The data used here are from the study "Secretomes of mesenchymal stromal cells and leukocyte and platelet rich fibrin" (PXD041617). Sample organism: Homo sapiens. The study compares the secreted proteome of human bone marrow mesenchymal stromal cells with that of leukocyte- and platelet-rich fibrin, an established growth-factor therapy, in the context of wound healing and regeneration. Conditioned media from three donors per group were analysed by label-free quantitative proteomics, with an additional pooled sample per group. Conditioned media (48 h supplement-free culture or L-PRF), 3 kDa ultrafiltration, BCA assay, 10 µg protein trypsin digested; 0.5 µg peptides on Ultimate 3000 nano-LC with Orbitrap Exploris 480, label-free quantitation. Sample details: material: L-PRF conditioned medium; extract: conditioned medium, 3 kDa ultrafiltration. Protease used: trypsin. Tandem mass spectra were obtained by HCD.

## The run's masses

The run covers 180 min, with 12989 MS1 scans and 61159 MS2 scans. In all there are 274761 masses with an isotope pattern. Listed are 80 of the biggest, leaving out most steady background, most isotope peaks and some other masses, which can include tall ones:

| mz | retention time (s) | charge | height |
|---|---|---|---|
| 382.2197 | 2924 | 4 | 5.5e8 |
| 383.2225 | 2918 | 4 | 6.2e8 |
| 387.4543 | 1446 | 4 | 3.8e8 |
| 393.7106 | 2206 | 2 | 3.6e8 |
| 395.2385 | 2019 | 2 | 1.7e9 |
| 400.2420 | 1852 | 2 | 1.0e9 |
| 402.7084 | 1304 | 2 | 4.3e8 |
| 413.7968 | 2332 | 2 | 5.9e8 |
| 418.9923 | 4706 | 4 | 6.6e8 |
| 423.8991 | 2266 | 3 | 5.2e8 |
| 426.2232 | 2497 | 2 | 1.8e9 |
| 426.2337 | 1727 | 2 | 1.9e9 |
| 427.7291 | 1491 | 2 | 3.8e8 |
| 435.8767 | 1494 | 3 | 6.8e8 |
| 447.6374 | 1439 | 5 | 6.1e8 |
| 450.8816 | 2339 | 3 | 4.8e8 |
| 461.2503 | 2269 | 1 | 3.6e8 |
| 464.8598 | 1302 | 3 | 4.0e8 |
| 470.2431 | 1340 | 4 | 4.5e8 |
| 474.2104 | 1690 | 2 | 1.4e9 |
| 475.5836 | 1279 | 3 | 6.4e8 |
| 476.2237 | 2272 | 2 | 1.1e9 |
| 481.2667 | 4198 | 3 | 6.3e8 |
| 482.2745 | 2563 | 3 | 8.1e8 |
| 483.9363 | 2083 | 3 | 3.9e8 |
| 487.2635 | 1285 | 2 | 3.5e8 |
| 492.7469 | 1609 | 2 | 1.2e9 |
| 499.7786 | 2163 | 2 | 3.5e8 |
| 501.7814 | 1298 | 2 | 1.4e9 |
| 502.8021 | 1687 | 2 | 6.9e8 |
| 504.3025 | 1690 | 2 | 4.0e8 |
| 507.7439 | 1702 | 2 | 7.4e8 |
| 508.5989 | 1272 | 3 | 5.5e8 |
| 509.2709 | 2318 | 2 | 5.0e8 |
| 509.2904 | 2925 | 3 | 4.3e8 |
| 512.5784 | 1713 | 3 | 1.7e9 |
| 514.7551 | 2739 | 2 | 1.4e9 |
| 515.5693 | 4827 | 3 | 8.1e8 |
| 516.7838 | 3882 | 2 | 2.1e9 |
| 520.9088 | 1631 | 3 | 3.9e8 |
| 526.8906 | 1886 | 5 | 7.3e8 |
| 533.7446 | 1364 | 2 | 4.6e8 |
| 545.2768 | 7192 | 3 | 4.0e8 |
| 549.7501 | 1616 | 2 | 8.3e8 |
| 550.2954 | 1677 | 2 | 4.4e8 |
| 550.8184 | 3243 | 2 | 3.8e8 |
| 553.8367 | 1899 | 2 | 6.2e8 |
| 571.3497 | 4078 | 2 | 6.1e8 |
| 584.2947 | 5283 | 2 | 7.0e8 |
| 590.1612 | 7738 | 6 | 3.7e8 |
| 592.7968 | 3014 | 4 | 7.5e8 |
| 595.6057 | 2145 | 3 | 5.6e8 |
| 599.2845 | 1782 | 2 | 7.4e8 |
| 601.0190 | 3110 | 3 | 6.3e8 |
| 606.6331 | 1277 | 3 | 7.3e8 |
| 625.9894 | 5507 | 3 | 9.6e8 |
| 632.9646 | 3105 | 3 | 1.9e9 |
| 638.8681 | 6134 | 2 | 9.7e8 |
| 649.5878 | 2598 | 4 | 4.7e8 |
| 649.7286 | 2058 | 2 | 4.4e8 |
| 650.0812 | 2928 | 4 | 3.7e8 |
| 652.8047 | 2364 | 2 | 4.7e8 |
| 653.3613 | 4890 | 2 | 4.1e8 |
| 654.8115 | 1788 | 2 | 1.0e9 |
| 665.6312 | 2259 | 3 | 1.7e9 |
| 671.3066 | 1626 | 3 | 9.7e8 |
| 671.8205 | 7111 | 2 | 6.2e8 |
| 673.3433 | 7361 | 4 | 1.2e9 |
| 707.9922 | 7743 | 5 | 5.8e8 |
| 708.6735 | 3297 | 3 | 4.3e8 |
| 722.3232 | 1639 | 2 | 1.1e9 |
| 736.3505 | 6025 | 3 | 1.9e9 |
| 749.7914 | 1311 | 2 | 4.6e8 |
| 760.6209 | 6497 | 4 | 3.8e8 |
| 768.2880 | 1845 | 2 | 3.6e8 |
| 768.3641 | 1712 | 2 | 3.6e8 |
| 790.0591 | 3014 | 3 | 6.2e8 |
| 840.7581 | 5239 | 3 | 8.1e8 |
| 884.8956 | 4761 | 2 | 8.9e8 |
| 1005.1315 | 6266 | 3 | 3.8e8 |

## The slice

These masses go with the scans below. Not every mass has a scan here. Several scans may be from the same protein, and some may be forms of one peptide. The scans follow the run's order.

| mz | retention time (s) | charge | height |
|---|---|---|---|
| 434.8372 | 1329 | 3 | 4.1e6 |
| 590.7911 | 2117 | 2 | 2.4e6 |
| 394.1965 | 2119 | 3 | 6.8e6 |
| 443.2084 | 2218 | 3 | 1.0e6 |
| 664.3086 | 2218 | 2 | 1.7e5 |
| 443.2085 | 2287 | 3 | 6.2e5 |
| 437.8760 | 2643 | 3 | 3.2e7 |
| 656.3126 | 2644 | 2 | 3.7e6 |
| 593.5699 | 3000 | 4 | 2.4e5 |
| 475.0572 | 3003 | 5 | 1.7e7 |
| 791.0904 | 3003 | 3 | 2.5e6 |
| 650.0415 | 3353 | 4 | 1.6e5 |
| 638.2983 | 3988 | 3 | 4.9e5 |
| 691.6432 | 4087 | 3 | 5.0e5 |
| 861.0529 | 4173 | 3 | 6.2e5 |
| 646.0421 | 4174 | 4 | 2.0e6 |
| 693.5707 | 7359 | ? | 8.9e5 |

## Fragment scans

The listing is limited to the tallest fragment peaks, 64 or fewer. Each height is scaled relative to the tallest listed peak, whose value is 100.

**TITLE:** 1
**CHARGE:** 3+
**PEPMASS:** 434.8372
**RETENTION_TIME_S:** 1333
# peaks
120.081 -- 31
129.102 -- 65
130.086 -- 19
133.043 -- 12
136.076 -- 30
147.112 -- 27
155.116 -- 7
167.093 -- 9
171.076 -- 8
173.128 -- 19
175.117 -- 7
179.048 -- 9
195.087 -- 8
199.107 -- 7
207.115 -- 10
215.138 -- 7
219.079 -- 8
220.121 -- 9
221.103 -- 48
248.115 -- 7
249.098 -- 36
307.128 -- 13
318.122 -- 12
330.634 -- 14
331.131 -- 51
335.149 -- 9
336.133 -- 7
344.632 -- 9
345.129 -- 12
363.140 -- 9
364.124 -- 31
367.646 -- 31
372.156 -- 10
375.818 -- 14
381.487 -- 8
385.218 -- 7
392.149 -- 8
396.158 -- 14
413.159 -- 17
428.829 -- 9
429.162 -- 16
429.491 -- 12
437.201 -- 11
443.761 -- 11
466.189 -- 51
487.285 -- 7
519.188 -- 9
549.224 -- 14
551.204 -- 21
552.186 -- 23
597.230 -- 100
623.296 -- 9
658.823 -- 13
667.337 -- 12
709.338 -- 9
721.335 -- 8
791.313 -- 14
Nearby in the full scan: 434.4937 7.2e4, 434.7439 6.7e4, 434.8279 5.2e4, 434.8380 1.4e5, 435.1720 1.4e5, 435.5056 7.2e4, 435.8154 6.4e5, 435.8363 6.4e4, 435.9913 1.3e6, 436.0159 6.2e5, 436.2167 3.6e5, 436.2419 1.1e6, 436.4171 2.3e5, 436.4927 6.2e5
Sequence: QHDMGHMMRC(cam)
Confidence in the match: 99%
Assigned peaks:
597.230  y4
466.189  y3
249.098  b2-NH3
367.646  y5^2
364.124  b3-NH3
552.186  b5-NH3
551.204  b5-H2O
429.162  parent-NH3^3
396.158  y6^2
791.313  y6
133.043  immonium C(cam)
345.129  b6-NH3^2
318.122  y2-NH3
344.632  b6-H2O^2
363.140  b3-H2O
428.829  parent-H2O^3
335.149  y2
167.093  int. GH-CO
519.188  y8^2
179.048  y1
392.149  y9^3
195.087  int. GH
248.115  b2-H2O

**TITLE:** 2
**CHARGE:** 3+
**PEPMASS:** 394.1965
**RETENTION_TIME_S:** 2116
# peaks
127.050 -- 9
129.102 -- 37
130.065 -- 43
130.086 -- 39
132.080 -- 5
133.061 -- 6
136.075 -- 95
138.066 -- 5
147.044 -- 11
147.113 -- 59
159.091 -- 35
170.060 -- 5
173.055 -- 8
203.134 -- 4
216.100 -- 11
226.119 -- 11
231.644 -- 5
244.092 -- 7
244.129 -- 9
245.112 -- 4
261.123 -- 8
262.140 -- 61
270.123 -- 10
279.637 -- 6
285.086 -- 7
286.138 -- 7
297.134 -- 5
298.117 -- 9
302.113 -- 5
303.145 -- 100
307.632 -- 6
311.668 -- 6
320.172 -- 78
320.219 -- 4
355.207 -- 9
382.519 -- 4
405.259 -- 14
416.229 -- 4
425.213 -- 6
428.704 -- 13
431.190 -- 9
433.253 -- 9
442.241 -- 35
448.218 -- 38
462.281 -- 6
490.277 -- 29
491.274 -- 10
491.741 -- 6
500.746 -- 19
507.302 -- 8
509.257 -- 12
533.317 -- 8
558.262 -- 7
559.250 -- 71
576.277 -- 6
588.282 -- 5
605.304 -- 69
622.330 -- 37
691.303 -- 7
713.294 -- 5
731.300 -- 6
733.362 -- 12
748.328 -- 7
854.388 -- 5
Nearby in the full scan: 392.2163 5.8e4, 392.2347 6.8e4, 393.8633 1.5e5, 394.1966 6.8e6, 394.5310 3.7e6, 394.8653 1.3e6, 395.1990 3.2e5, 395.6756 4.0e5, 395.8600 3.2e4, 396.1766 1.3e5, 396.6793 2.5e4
Sequence: YRIGDQWDK
Confidence in the match: 99%
Assigned peaks:
303.145  b2-NH3
136.075  immonium Y
320.172  b2
559.250  y4-NH3
605.304  b5
262.140  y2
147.113  y1
130.086  y1-NH3
448.218  y3
129.102  y1-H2O
442.241  int. RIGD
159.091  immonium W
490.277  b4
500.746  y8-NH3^2
405.259  a3
509.257  y8^2
733.362  b6
216.100  y3-NH3^2
433.253  b3
431.190  y3-NH3
244.129  y2-H2O
173.055  int. GD
558.262  y4-H2O
244.092  int. DQ
748.328  y6
286.138  int. IGD
691.303  y5
731.300  y6-NH3
279.637  y4-H2O^2
576.277  y4
462.281  a4
302.113  int. WD
588.282  b5-NH3
245.112  y2-NH3
416.229  b3-NH3

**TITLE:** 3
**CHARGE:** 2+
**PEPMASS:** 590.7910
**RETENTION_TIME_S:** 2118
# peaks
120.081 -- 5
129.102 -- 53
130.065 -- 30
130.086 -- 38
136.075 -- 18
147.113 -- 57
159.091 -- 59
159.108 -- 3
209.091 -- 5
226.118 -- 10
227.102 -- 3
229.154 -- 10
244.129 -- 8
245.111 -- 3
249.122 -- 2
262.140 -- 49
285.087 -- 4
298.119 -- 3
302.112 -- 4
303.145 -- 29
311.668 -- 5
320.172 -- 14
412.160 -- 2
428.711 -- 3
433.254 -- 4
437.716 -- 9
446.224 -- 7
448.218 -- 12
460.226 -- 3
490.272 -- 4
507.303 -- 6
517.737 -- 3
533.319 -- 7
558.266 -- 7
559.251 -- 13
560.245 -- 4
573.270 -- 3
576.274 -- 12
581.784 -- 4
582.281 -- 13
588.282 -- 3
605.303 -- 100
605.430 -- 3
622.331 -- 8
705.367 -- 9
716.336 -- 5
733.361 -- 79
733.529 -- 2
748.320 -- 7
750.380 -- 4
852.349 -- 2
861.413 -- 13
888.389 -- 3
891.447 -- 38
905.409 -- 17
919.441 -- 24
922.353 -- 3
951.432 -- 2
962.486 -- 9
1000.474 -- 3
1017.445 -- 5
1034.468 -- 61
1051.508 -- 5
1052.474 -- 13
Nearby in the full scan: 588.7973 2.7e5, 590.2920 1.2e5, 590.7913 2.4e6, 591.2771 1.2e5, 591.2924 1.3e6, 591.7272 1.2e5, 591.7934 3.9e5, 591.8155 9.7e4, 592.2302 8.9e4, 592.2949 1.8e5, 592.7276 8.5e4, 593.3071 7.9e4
Same neutral mass as scan 2, at another charge and at about the same time. Recurring here: that scan's b4, b5, b6, y1, y2, y3, y4 and y6.
Sequence: YRIGDQWDK
Confidence in the match: 99%
Assigned peaks:
605.303  b5
733.361  b6
1034.468  b8
159.091  immonium W
147.113  y1
129.102  y1-H2O
262.140  y2
891.447  a7
130.086  y1-NH3
303.145  b2-NH3
919.441  b7
136.075  immonium Y
320.172  b2
861.413  y7
582.281  parent-NH3^2
559.251  y4-NH3
576.274  y4
448.218  y3
705.367  a6
244.129  y2-H2O
748.320  y6
558.266  y4-H2O
1017.445  b8-NH3
716.336  b6-NH3
581.784  parent-H2O^2
490.272  b4
302.112  int. WD
433.254  b3
588.282  b5-NH3
1000.474  y8-NH3
245.111  y2-NH3
517.737  b8^2
460.226  b7^2

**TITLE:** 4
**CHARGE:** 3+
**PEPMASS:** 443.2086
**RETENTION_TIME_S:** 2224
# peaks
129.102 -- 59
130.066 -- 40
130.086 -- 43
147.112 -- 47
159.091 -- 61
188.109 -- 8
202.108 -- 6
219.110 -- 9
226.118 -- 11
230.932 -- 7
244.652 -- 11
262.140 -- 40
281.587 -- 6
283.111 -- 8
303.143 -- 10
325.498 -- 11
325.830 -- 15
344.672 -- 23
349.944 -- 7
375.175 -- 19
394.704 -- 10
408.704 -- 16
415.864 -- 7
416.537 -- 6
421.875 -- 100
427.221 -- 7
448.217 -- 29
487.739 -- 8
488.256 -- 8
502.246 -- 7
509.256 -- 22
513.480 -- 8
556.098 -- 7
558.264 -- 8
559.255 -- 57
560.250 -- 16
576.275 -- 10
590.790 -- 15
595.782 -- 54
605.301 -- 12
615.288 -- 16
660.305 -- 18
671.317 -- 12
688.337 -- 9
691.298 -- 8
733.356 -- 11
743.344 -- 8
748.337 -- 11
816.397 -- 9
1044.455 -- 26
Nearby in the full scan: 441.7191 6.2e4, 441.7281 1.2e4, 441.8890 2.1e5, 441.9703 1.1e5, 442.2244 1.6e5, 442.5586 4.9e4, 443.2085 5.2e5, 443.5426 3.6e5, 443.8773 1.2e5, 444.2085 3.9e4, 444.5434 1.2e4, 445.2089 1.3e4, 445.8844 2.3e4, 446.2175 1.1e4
Compared with scan 2, this peptide measures about 147.04 Da heavier. The peaks in common include that scan's y1, y2, y3, y4, y5 and y8^2.
Sequence: M(ox)YRIGDQWDK
Confidence in the match: 99%
Assigned peaks:
421.875  parent-CH4SO^3
159.091  immonium W
129.102  y1-H2O
559.255  y4-NH3
147.112  y1
130.086  y1-NH3
262.140  y2
448.217  y3
509.256  y8^2
590.790  y9^2
576.275  y4
816.397  b7-CH4SO
688.337  b6-CH4SO
283.111  a2
691.298  y5
558.264  y4-H2O

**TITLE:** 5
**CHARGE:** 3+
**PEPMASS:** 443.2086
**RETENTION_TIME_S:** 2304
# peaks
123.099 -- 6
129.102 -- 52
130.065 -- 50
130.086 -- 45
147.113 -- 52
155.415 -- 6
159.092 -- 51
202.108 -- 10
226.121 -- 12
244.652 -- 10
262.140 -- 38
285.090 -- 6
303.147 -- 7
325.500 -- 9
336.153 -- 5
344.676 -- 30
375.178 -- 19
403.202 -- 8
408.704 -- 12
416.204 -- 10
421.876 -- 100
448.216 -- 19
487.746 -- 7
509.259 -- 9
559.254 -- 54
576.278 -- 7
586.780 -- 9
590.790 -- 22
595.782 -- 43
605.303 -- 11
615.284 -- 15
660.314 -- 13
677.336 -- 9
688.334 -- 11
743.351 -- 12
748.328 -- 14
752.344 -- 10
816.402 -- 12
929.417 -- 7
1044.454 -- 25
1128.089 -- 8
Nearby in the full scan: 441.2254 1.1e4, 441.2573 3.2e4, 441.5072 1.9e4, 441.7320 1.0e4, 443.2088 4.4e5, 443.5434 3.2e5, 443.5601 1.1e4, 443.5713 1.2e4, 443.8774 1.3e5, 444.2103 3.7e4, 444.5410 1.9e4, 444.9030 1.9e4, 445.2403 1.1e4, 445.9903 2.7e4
Same precursor as scan 4. Shared peaks include scan 4's y1, y2, y3, y4, y8^2 and y9^2.
Sequence: M(ox)YRIGDQWDK
Confidence in the match: 99%
Assigned peaks:
421.876  parent-CH4SO^3
559.254  y4-NH3
147.113  y1
129.102  y1-H2O
159.092  immonium W
130.086  y1-NH3
262.140  y2
590.790  y9^2
448.216  y3
748.328  y6
816.402  b7-CH4SO
752.344  b6
509.259  y8^2
576.278  y4

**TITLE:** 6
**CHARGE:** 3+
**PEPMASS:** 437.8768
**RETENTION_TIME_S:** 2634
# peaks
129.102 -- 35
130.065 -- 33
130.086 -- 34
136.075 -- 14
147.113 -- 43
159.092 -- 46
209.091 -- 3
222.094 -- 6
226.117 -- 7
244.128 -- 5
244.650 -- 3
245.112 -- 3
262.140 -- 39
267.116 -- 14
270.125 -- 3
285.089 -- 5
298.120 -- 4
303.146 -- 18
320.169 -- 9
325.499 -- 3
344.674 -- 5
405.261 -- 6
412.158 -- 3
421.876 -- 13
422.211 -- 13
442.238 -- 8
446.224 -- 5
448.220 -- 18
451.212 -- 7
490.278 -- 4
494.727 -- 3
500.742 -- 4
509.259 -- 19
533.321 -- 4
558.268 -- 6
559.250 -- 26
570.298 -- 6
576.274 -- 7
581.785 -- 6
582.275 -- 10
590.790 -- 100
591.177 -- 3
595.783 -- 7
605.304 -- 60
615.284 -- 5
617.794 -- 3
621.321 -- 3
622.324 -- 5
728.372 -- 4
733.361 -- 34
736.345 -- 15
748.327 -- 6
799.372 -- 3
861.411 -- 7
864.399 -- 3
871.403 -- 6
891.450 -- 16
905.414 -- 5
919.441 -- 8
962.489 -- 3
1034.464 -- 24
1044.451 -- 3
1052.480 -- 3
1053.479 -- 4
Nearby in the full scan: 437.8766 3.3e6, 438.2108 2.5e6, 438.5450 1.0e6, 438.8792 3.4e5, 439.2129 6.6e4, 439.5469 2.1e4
Relative to scan 4, the neutral mass is about 16.00 Da lighter. Shared peaks include scan 4's y1, y2, y3, y4, y8^2 and y9^2.
Sequence: MYRIGDQWDK
Confidence in the match: 99%
Assigned peaks:
590.790  y9^2
159.092  immonium W
147.113  y1
262.140  y2
129.102  y1-H2O
130.086  y1-NH3
559.250  y4-NH3
509.259  y8^2
448.220  y3
736.345  b6
267.116  a2
136.075  immonium Y
582.275  y9-NH3^2
320.169  int. YR
442.238  int. RIGD
451.212  b3
576.274  y4
861.411  y7
748.327  y6
558.268  y4-H2O
581.785  y9-H2O^2
244.128  y2-H2O
490.278  int. YRIG
500.742  y8-NH3^2
864.399  b7
245.112  y2-NH3
621.321  b5

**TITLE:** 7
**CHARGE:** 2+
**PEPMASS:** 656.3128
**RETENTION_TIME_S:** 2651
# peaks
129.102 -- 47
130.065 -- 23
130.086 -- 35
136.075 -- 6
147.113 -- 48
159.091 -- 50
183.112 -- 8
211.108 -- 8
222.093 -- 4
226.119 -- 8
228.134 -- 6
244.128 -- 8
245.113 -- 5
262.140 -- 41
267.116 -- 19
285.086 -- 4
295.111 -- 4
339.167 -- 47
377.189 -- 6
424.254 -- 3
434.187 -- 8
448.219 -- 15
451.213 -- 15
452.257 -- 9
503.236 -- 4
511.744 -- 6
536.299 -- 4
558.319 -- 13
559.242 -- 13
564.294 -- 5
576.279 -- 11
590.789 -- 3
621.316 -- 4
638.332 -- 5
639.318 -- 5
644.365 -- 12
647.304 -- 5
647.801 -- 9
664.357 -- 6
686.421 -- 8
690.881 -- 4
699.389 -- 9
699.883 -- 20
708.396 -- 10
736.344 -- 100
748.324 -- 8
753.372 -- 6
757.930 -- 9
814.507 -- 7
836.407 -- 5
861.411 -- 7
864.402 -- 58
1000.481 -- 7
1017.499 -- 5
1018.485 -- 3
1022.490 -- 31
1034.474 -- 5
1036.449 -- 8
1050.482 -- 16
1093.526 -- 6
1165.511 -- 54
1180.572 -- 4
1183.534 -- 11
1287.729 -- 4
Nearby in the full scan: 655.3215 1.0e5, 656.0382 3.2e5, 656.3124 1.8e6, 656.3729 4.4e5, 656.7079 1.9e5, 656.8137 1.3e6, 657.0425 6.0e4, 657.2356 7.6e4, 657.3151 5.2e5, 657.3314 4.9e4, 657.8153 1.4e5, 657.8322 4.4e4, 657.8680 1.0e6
The same neutral mass as scan 6, in a different charge state and at about the same time. Recurring here: that scan's b7, y1, y2, y3, y4, y6, y7 and y9^2.
Sequence: MYRIGDQWDK
Confidence in the match: 99%
Assigned peaks:
736.344  b6
864.402  b7
1165.511  b9
159.091  immonium W
147.113  y1
129.102  y1-H2O
262.140  y2
130.086  y1-NH3
1022.490  a8
267.116  a2
1050.482  b8
451.213  b3
448.219  y3
576.279  y4
647.801  parent-NH3^2
748.324  y6
434.187  b3-NH3
244.128  y2-H2O
861.411  y7
1000.481  y8-NH3
136.075  immonium Y
564.294  b4
245.113  y2-NH3
1017.499  y8
647.304  parent-H2O^2
836.407  a7
536.299  a4
295.111  b2
621.316  b5
1180.572  y9
590.789  y9^2

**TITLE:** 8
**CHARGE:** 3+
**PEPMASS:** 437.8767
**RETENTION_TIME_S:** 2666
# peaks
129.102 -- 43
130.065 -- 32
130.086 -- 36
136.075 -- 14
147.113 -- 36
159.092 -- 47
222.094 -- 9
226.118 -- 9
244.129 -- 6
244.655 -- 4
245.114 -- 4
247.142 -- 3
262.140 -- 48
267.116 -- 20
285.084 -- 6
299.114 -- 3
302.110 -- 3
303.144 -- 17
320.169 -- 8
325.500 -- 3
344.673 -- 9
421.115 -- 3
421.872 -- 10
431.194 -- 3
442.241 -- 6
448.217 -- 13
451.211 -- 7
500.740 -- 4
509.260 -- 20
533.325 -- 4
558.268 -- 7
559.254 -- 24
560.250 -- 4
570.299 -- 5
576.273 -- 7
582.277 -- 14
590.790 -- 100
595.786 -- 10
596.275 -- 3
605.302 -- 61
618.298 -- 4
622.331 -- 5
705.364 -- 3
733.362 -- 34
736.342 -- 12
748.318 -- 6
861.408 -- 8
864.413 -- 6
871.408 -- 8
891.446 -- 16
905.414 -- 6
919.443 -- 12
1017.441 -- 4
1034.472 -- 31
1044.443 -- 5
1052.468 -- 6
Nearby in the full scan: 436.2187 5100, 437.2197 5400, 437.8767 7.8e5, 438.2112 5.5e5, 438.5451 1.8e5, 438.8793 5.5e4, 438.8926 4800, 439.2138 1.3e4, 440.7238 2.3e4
Same precursor as scan 6. Shared peaks include that scan's y1, y2, y3, y4, y6, y7, y8^2 and y9^2.
Sequence: MYRIGDQWDK
Confidence in the match: 99%
Assigned peaks:
590.790  y9^2
262.140  y2
159.092  immonium W
129.102  y1-H2O
147.113  y1
130.086  y1-NH3
559.254  y4-NH3
509.260  y8^2
267.116  a2
136.075  immonium Y
582.277  y9-NH3^2
448.217  y3
736.342  b6
320.169  int. YR
861.408  y7
558.268  y4-H2O
576.273  y4
451.211  b3
748.318  y6
442.241  int. RIGD
244.129  y2-H2O
500.740  y8-NH3^2
245.114  y2-NH3
431.194  y3-NH3
302.110  int. WD

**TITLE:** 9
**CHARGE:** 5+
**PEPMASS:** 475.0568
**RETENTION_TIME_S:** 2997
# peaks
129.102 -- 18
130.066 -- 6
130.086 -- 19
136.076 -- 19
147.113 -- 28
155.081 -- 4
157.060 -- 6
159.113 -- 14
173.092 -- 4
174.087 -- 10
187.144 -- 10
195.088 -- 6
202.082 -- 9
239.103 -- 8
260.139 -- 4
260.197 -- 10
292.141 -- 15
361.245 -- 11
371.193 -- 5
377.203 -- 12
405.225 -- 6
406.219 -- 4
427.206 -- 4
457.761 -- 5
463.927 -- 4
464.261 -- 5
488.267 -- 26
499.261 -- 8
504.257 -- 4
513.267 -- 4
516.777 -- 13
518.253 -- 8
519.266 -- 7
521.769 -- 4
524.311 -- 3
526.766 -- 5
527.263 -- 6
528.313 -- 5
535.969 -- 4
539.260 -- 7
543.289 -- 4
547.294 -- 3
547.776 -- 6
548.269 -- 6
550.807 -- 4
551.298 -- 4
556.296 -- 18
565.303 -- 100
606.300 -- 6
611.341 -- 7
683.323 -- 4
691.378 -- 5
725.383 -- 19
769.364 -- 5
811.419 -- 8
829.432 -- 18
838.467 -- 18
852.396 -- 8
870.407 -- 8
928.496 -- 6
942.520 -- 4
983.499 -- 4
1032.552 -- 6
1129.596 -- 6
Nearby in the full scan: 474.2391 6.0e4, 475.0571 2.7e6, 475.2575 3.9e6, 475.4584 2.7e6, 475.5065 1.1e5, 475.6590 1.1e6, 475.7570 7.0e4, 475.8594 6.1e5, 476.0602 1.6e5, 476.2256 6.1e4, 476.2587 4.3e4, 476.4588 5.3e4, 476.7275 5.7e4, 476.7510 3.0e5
Sequence: NSVGRWKEATIPGHLNSYTIK
Confidence in the match: 99%
Assigned peaks:
565.303  y10^2
147.113  y1
488.267  y8^2
725.383  y6
130.086  y1-NH3
136.076  immonium Y
838.467  y7
129.102  y1-H2O
292.141  int. PGH
516.777  y9^2
361.245  y3
174.087  a2
260.197  y2
202.082  b2
811.419  b7-NH3
611.341  y5
519.266  int. PGHLN
606.300  int. PGHLNS
405.225  int. IPGH
195.088  int. GH
1032.552  y9
173.092  int. AT
406.219  b7-NH3^2
155.081  int. PG
683.323  b6-NH3
524.311  y4

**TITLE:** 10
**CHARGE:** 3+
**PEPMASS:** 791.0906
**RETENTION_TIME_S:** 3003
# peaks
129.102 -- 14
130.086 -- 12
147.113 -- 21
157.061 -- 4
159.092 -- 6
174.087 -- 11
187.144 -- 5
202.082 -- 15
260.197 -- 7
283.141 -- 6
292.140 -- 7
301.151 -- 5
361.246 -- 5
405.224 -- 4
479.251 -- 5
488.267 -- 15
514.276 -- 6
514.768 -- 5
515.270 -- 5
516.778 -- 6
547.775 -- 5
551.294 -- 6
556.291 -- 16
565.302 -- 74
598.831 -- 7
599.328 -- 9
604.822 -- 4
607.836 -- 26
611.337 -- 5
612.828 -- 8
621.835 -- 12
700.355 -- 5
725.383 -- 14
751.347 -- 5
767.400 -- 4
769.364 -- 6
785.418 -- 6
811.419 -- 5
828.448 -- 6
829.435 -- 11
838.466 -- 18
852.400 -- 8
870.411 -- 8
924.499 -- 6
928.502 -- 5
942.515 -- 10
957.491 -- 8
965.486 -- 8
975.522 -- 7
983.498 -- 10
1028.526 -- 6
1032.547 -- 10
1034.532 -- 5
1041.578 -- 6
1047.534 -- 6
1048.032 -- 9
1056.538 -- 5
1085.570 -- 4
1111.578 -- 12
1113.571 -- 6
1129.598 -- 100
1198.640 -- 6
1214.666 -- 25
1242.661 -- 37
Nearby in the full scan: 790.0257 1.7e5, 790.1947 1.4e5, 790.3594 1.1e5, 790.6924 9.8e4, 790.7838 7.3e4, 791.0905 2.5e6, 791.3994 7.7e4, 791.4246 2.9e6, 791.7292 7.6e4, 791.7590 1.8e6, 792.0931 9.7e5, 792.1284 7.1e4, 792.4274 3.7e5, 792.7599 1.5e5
The same neutral mass as scan 9, at another charge and at about the same time. Recurring here: that scan's y3, y5, y6, y7, y8^2, y9, y9^2 and y10^2.
Sequence: NSVGRWKEATIPGHLNSYTIK
Confidence in the match: 99%
Assigned peaks:
1129.598  y10
565.302  y10^2
1242.661  b11
1214.666  a11
147.113  y1
838.466  y7
556.291  b10-H2O^2
202.082  b2
488.267  y8^2
725.383  y6
129.102  y1-H2O
130.086  y1-NH3
621.835  b11^2
174.087  a2
1032.547  y9
1048.032  b19-NH3^2
957.491  b8
612.828  b11-H2O^2
292.140  int. PGH
260.197  y2
975.522  y8
828.448  b7
1047.534  b19-H2O^2
1028.526  b9
159.092  immonium W
283.141  b3-H2O
785.418  parent-NH3^3
514.276  b5
516.778  y9^2
301.151  b3
515.270  b9^2+i
811.419  b7-NH3
700.355  b6
1056.538  b19^2
361.246  y3
514.768  b9^2
479.251  b8^2
611.337  y5
405.224  int. IPGH
767.400  b14^2

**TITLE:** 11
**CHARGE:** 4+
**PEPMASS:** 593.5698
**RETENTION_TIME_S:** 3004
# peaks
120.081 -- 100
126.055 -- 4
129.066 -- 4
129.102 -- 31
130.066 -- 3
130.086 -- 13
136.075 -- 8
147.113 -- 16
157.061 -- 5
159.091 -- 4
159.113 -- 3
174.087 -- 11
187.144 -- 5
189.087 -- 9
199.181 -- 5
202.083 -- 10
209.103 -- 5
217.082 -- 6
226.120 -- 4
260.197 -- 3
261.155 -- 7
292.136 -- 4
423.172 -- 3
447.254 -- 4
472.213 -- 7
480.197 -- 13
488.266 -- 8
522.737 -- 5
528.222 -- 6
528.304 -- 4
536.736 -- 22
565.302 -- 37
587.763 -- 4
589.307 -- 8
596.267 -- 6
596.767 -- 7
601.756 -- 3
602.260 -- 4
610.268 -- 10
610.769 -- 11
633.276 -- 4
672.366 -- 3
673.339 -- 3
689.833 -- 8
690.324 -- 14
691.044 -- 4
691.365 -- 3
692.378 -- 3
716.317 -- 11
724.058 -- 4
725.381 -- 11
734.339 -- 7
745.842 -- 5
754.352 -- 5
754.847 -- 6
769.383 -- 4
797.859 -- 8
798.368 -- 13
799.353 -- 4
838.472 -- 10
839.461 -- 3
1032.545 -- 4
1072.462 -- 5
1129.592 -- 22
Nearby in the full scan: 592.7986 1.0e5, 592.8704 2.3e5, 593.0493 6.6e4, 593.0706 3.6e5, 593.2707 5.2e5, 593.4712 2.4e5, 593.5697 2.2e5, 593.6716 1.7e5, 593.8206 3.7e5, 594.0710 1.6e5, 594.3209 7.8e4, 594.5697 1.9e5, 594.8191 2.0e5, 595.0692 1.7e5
Same neutral mass as scan 10, in a different charge state and at about the same time. Recurring here: that scan's b2, y1, y2, y6, y7, y8^2 and y9.
Sequence: NSVGRWKEATIPGHLNSYTIK
Confidence in the match: 99%
Assigned peaks:
565.302  b10^2
129.102  y1-H2O
1129.592  b10
147.113  y1
130.086  y1-NH3
174.087  a2
725.381  y6
202.083  b2
838.472  y7
488.266  y8^2
136.075  immonium Y
589.307  parent-NH3^4
1032.545  y9
724.058  y19^3
528.304  int. GRWK
159.091  immonium W
691.044  y18^3
260.197  y2
672.366  y12^2

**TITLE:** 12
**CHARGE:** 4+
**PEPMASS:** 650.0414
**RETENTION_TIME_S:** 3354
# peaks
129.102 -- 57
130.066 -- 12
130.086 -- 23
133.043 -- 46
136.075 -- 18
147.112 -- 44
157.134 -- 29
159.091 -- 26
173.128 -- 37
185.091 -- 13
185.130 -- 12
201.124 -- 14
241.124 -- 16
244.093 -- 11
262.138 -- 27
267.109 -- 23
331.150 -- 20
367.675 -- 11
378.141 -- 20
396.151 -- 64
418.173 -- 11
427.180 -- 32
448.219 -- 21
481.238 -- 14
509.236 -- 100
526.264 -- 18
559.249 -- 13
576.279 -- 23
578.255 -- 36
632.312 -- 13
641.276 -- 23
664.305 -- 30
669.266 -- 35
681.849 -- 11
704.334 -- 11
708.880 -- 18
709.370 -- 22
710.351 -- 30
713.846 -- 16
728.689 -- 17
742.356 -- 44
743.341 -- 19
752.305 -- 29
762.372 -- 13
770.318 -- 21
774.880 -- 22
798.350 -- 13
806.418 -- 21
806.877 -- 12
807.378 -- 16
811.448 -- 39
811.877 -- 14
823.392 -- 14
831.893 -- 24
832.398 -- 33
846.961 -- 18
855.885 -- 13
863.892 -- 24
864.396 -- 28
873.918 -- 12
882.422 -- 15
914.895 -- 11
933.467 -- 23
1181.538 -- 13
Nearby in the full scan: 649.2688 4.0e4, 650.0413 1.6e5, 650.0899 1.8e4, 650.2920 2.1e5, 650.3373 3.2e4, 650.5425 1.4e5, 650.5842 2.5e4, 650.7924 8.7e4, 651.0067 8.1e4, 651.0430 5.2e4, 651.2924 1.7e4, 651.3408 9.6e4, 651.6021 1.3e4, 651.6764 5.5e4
Relative to scan 4, the neutral mass is about 1269.53 Da heavier. Shared peaks include that scan's y1, y2, y3 and y4.
Sequence: HEEIC(cam)TTNEGVM(ox)YRIGDQWDK
Confidence in the match: 99%
Assigned peaks:
509.236  b4
396.151  b3
129.102  y1-H2O
133.043  immonium C(cam)
147.112  y1
742.356  y12^2
669.266  b5
832.398  y14-CH4SO^2+i
427.180  b7-H2O^2
664.305  y10^2
710.351  y12-CH4SO^2
752.305  b6-H2O
864.396  y14^2+i
262.138  y2
159.091  immonium W
863.892  y14^2
831.893  y14-CH4SO^2
267.109  b2
641.276  a5
130.086  y1-NH3
576.279  y4
774.880  y13-CH4SO^2
448.219  y3
770.318  b6
378.141  b3-H2O
136.075  immonium Y
807.378  y13^2+i
713.846  y11^2
481.238  a4
798.350  y13-NH3^2
559.249  y4-NH3
632.312  y10-CH4SO^2
806.877  y13^2
244.093  int. NE

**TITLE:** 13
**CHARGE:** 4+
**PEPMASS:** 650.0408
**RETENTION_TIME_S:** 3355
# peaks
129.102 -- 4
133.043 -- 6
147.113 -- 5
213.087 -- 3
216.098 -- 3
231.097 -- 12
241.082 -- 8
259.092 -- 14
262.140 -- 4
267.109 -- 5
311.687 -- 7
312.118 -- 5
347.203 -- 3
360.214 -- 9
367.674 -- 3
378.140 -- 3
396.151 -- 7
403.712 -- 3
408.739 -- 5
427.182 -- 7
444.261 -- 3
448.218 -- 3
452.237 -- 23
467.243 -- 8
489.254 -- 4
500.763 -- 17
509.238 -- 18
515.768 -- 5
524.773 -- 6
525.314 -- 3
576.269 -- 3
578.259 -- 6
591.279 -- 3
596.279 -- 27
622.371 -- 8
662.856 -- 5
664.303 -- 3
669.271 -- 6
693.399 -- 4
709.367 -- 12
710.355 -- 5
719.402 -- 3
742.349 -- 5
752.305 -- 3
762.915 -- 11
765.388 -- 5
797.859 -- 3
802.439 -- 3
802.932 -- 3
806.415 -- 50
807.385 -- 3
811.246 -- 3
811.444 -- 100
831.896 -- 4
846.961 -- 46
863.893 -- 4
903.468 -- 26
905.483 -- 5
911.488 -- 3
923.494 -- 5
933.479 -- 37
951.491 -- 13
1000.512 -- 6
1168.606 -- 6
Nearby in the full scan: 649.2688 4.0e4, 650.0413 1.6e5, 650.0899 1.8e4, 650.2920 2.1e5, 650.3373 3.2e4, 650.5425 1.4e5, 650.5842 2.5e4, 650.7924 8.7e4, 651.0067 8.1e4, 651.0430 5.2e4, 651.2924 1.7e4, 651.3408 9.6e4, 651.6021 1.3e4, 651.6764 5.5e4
The same precursor as scan 12 and at about the same time. Shared peaks include that scan's b5, y1, y2, y3, y4, y10^2, y12^2 and y14^2.
Sequence: HEEIC(cam)TTNEGVM(ox)YRIGDQWDK
Confidence in the match: 90%
Assigned peaks:
509.238  b4
396.151  b3
427.182  b7-H2O^2
133.043  immonium C(cam)
669.271  b5
742.349  y12^2
710.355  y12-CH4SO^2
267.109  b2
147.113  y1
262.140  y2
129.102  y1-H2O
831.896  y14-CH4SO^2
863.893  y14^2
378.140  b3-H2O
664.303  y10^2
576.269  y4
752.305  b6-H2O
216.098  y3-NH3^2
797.859  y13-H2O^2
448.218  y3

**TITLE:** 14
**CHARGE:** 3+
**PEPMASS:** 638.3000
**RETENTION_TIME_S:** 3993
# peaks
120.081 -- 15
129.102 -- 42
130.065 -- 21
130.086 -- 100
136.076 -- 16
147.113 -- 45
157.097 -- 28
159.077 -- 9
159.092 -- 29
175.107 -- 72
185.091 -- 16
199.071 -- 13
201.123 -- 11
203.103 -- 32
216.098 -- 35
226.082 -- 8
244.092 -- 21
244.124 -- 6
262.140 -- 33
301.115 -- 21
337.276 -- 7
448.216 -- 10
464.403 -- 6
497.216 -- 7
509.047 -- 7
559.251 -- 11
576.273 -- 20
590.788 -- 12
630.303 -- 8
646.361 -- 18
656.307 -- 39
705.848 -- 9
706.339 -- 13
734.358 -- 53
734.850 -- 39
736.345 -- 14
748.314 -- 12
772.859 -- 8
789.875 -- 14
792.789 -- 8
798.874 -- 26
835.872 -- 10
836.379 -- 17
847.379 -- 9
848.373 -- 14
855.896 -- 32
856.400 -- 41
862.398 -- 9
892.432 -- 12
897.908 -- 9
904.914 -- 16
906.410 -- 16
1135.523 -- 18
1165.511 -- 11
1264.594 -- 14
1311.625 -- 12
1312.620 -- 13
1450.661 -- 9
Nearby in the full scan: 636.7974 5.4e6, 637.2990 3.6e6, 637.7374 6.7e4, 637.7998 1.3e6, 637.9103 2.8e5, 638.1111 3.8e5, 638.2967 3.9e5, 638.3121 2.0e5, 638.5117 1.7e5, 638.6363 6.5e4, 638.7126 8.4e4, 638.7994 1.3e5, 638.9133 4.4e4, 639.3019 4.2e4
Compared with scan 7, the neutral mass is about 601.27 Da heavier. The peaks in common include scan 7's y1, y2, y3, y4, y6 and y9^2.
Sequence: TTNEGVMYRIGDQWDK
Confidence in the match: 99%
Assigned peaks:
130.086  y1-NH3
175.107  a2
734.358  y12^2
147.113  y1
129.102  y1-H2O
856.400  y14^2+i
656.307  y10^2
216.098  y3-NH3^2
262.140  y2
855.896  y14^2
203.103  b2
159.092  immonium W
157.097  int. GV
798.874  y13^2
244.092  int. NE
301.115  int. NEG
576.273  y4
136.076  immonium Y
906.410  y15^2
185.091  b2-H2O
789.875  y13-H2O^2
1312.620  y10+i
590.788  y9^2
748.314  y6
1311.625  y10
559.251  y4-NH3
448.216  y3
847.379  y14-NH3^2
705.848  y11^2
897.908  y15-NH3^2
1450.661  y12-NH3
226.082  int. NE-H2O

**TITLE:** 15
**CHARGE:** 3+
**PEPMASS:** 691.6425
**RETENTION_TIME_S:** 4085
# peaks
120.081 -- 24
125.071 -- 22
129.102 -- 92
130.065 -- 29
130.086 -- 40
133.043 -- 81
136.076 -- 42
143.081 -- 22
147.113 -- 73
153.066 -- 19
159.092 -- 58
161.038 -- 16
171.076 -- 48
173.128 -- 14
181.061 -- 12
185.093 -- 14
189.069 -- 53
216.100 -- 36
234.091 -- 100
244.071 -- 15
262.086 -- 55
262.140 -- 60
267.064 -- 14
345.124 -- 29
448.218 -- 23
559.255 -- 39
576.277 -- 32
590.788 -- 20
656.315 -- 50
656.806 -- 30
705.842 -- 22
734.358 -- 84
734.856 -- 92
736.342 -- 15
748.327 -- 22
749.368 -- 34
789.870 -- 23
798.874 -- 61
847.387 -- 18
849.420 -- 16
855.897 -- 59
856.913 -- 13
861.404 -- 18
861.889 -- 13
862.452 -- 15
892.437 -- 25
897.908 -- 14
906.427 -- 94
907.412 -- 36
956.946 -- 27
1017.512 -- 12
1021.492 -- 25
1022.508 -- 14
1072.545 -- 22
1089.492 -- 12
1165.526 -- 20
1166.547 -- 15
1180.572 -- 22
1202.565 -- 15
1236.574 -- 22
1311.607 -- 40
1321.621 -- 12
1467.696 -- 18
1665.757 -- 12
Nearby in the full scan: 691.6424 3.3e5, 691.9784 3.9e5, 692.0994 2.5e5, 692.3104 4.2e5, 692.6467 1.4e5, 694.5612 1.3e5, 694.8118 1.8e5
Against scan 14, this peptide measures about 160.03 Da heavier. The peaks in common include scan 14's y9^2, y10, y10^2, y11^2, y12^2, y13^2, y14^2 and y15^2.
Sequence: C(cam)TTNEGVMYRIGDQWDK
Confidence in the match: 99%
Assigned peaks:
234.091  a2
906.427  y15^2
734.856  y12^2+i
129.102  y1-H2O
734.358  y12^2
133.043  a1
147.113  y1
798.874  y13^2
262.140  y2
855.897  y14^2
159.092  immonium W
262.086  b2
656.315  y10^2
136.076  immonium Y
1311.607  y10
130.086  y1-NH3
559.255  y4-NH3
216.100  y3-NH3^2
576.277  y4
345.124  b3-H2O
956.946  y16^2
789.870  y13-H2O^2
448.218  y3
748.327  y6
705.842  y11^2
1180.572  y9
590.788  y9^2
1467.696  y12
847.387  y14-NH3^2
861.404  y7
244.071  b2-H2O
897.908  y15-NH3^2
1017.512  y8

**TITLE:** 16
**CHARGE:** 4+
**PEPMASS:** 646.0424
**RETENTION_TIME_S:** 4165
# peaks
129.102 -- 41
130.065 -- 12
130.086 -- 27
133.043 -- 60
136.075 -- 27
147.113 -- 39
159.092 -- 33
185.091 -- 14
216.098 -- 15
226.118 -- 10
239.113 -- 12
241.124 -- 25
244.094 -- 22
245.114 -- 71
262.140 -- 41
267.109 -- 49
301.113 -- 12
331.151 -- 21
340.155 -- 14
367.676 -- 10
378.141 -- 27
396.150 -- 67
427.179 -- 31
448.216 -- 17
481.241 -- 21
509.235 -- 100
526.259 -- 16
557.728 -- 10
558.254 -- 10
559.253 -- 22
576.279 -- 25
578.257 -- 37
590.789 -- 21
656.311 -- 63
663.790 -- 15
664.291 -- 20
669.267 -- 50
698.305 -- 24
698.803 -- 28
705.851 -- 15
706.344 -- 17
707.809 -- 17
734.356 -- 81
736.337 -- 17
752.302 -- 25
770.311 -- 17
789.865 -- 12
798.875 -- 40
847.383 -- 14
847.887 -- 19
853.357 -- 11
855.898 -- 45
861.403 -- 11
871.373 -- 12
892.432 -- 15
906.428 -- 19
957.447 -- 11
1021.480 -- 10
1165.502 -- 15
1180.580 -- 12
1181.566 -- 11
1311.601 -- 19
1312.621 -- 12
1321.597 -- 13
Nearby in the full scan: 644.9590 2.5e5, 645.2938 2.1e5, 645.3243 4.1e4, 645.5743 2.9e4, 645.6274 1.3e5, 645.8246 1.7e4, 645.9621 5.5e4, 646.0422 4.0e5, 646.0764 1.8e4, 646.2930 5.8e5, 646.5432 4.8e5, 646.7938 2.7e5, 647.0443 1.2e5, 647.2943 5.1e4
Relative to scan 13, the neutral mass is about 15.99 Da lighter. The peaks in common include that scan's b2, b3, b4, b5, y1, y2, y3 and y4. Moved by the same mass, divided by the ion's charge: that scan's y10^2 to 656.311, y12^2 to 734.356, y14^2 to 855.898.
Sequence: HEEIC(cam)TTNEGVMYRIGDQWDK
Confidence in the match: 99%
Assigned peaks:
509.235  b4
734.356  y12^2
245.114  y2-NH3
396.150  b3
656.311  y10^2
133.043  immonium C(cam)
669.267  b5
267.109  b2
855.898  y14^2
129.102  y1-H2O
262.140  y2
798.875  y13^2
147.113  y1
159.092  immonium W
427.179  b7-H2O^2
130.086  y1-NH3
136.075  immonium Y
378.141  b3-H2O
576.279  y4
752.302  b6-H2O
244.094  int. NE
559.253  y4-NH3
590.789  y9^2
481.241  a4
906.428  y15^2
847.887  y14-NH3^2+i
1311.601  y10
448.216  y3
770.311  b6
705.851  y11^2
216.098  y3-NH3^2
847.383  y14-NH3^2
1180.580  y9
301.113  int. NEG
239.113  a2
871.373  b7
789.865  y13-H2O^2
853.357  b7-H2O
861.403  y7
557.728  b9^2

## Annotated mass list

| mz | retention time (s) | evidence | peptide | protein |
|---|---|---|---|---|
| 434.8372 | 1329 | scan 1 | QHDMGHMMRC(cam) | FN1 |
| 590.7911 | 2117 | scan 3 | YRIGDQWDK | FN1 |
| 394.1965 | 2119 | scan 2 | YRIGDQWDK | FN1 |
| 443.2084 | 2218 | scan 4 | M(ox)YRIGDQWDK | FN1 |
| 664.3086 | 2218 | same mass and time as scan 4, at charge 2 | M(ox)YRIGDQWDK | FN1 |
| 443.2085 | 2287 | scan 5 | M(ox)YRIGDQWDK | FN1 |
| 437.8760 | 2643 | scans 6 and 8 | MYRIGDQWDK | FN1 |
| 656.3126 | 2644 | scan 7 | MYRIGDQWDK | FN1 |
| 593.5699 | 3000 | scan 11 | NSVGRWKEATIPGHLNSYTIK | FN1 |
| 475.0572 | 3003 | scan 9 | NSVGRWKEATIPGHLNSYTIK | FN1 |
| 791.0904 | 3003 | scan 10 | NSVGRWKEATIPGHLNSYTIK | FN1 |
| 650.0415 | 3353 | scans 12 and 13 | HEEIC(cam)TTNEGVM(ox)YRIGDQWDK | FN1 |
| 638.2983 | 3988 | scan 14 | TTNEGVMYRIGDQWDK | FN1 |
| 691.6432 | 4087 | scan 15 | C(cam)TTNEGVMYRIGDQWDK | FN1 |
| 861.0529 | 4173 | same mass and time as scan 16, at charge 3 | HEEIC(cam)TTNEGVMYRIGDQWDK | FN1 |
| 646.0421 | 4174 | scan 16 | HEEIC(cam)TTNEGVMYRIGDQWDK | FN1 |
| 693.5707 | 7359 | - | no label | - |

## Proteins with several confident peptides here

- Scans 1, 2, 3, 4, 5, 6, 7, 8, 9, 10, 11, 12, 13, 14, 15 and 16: 7 peptides of Fibronectin (FN1, P02751). These scans cover residues 466-496 and 649-669 of its 2477 residues.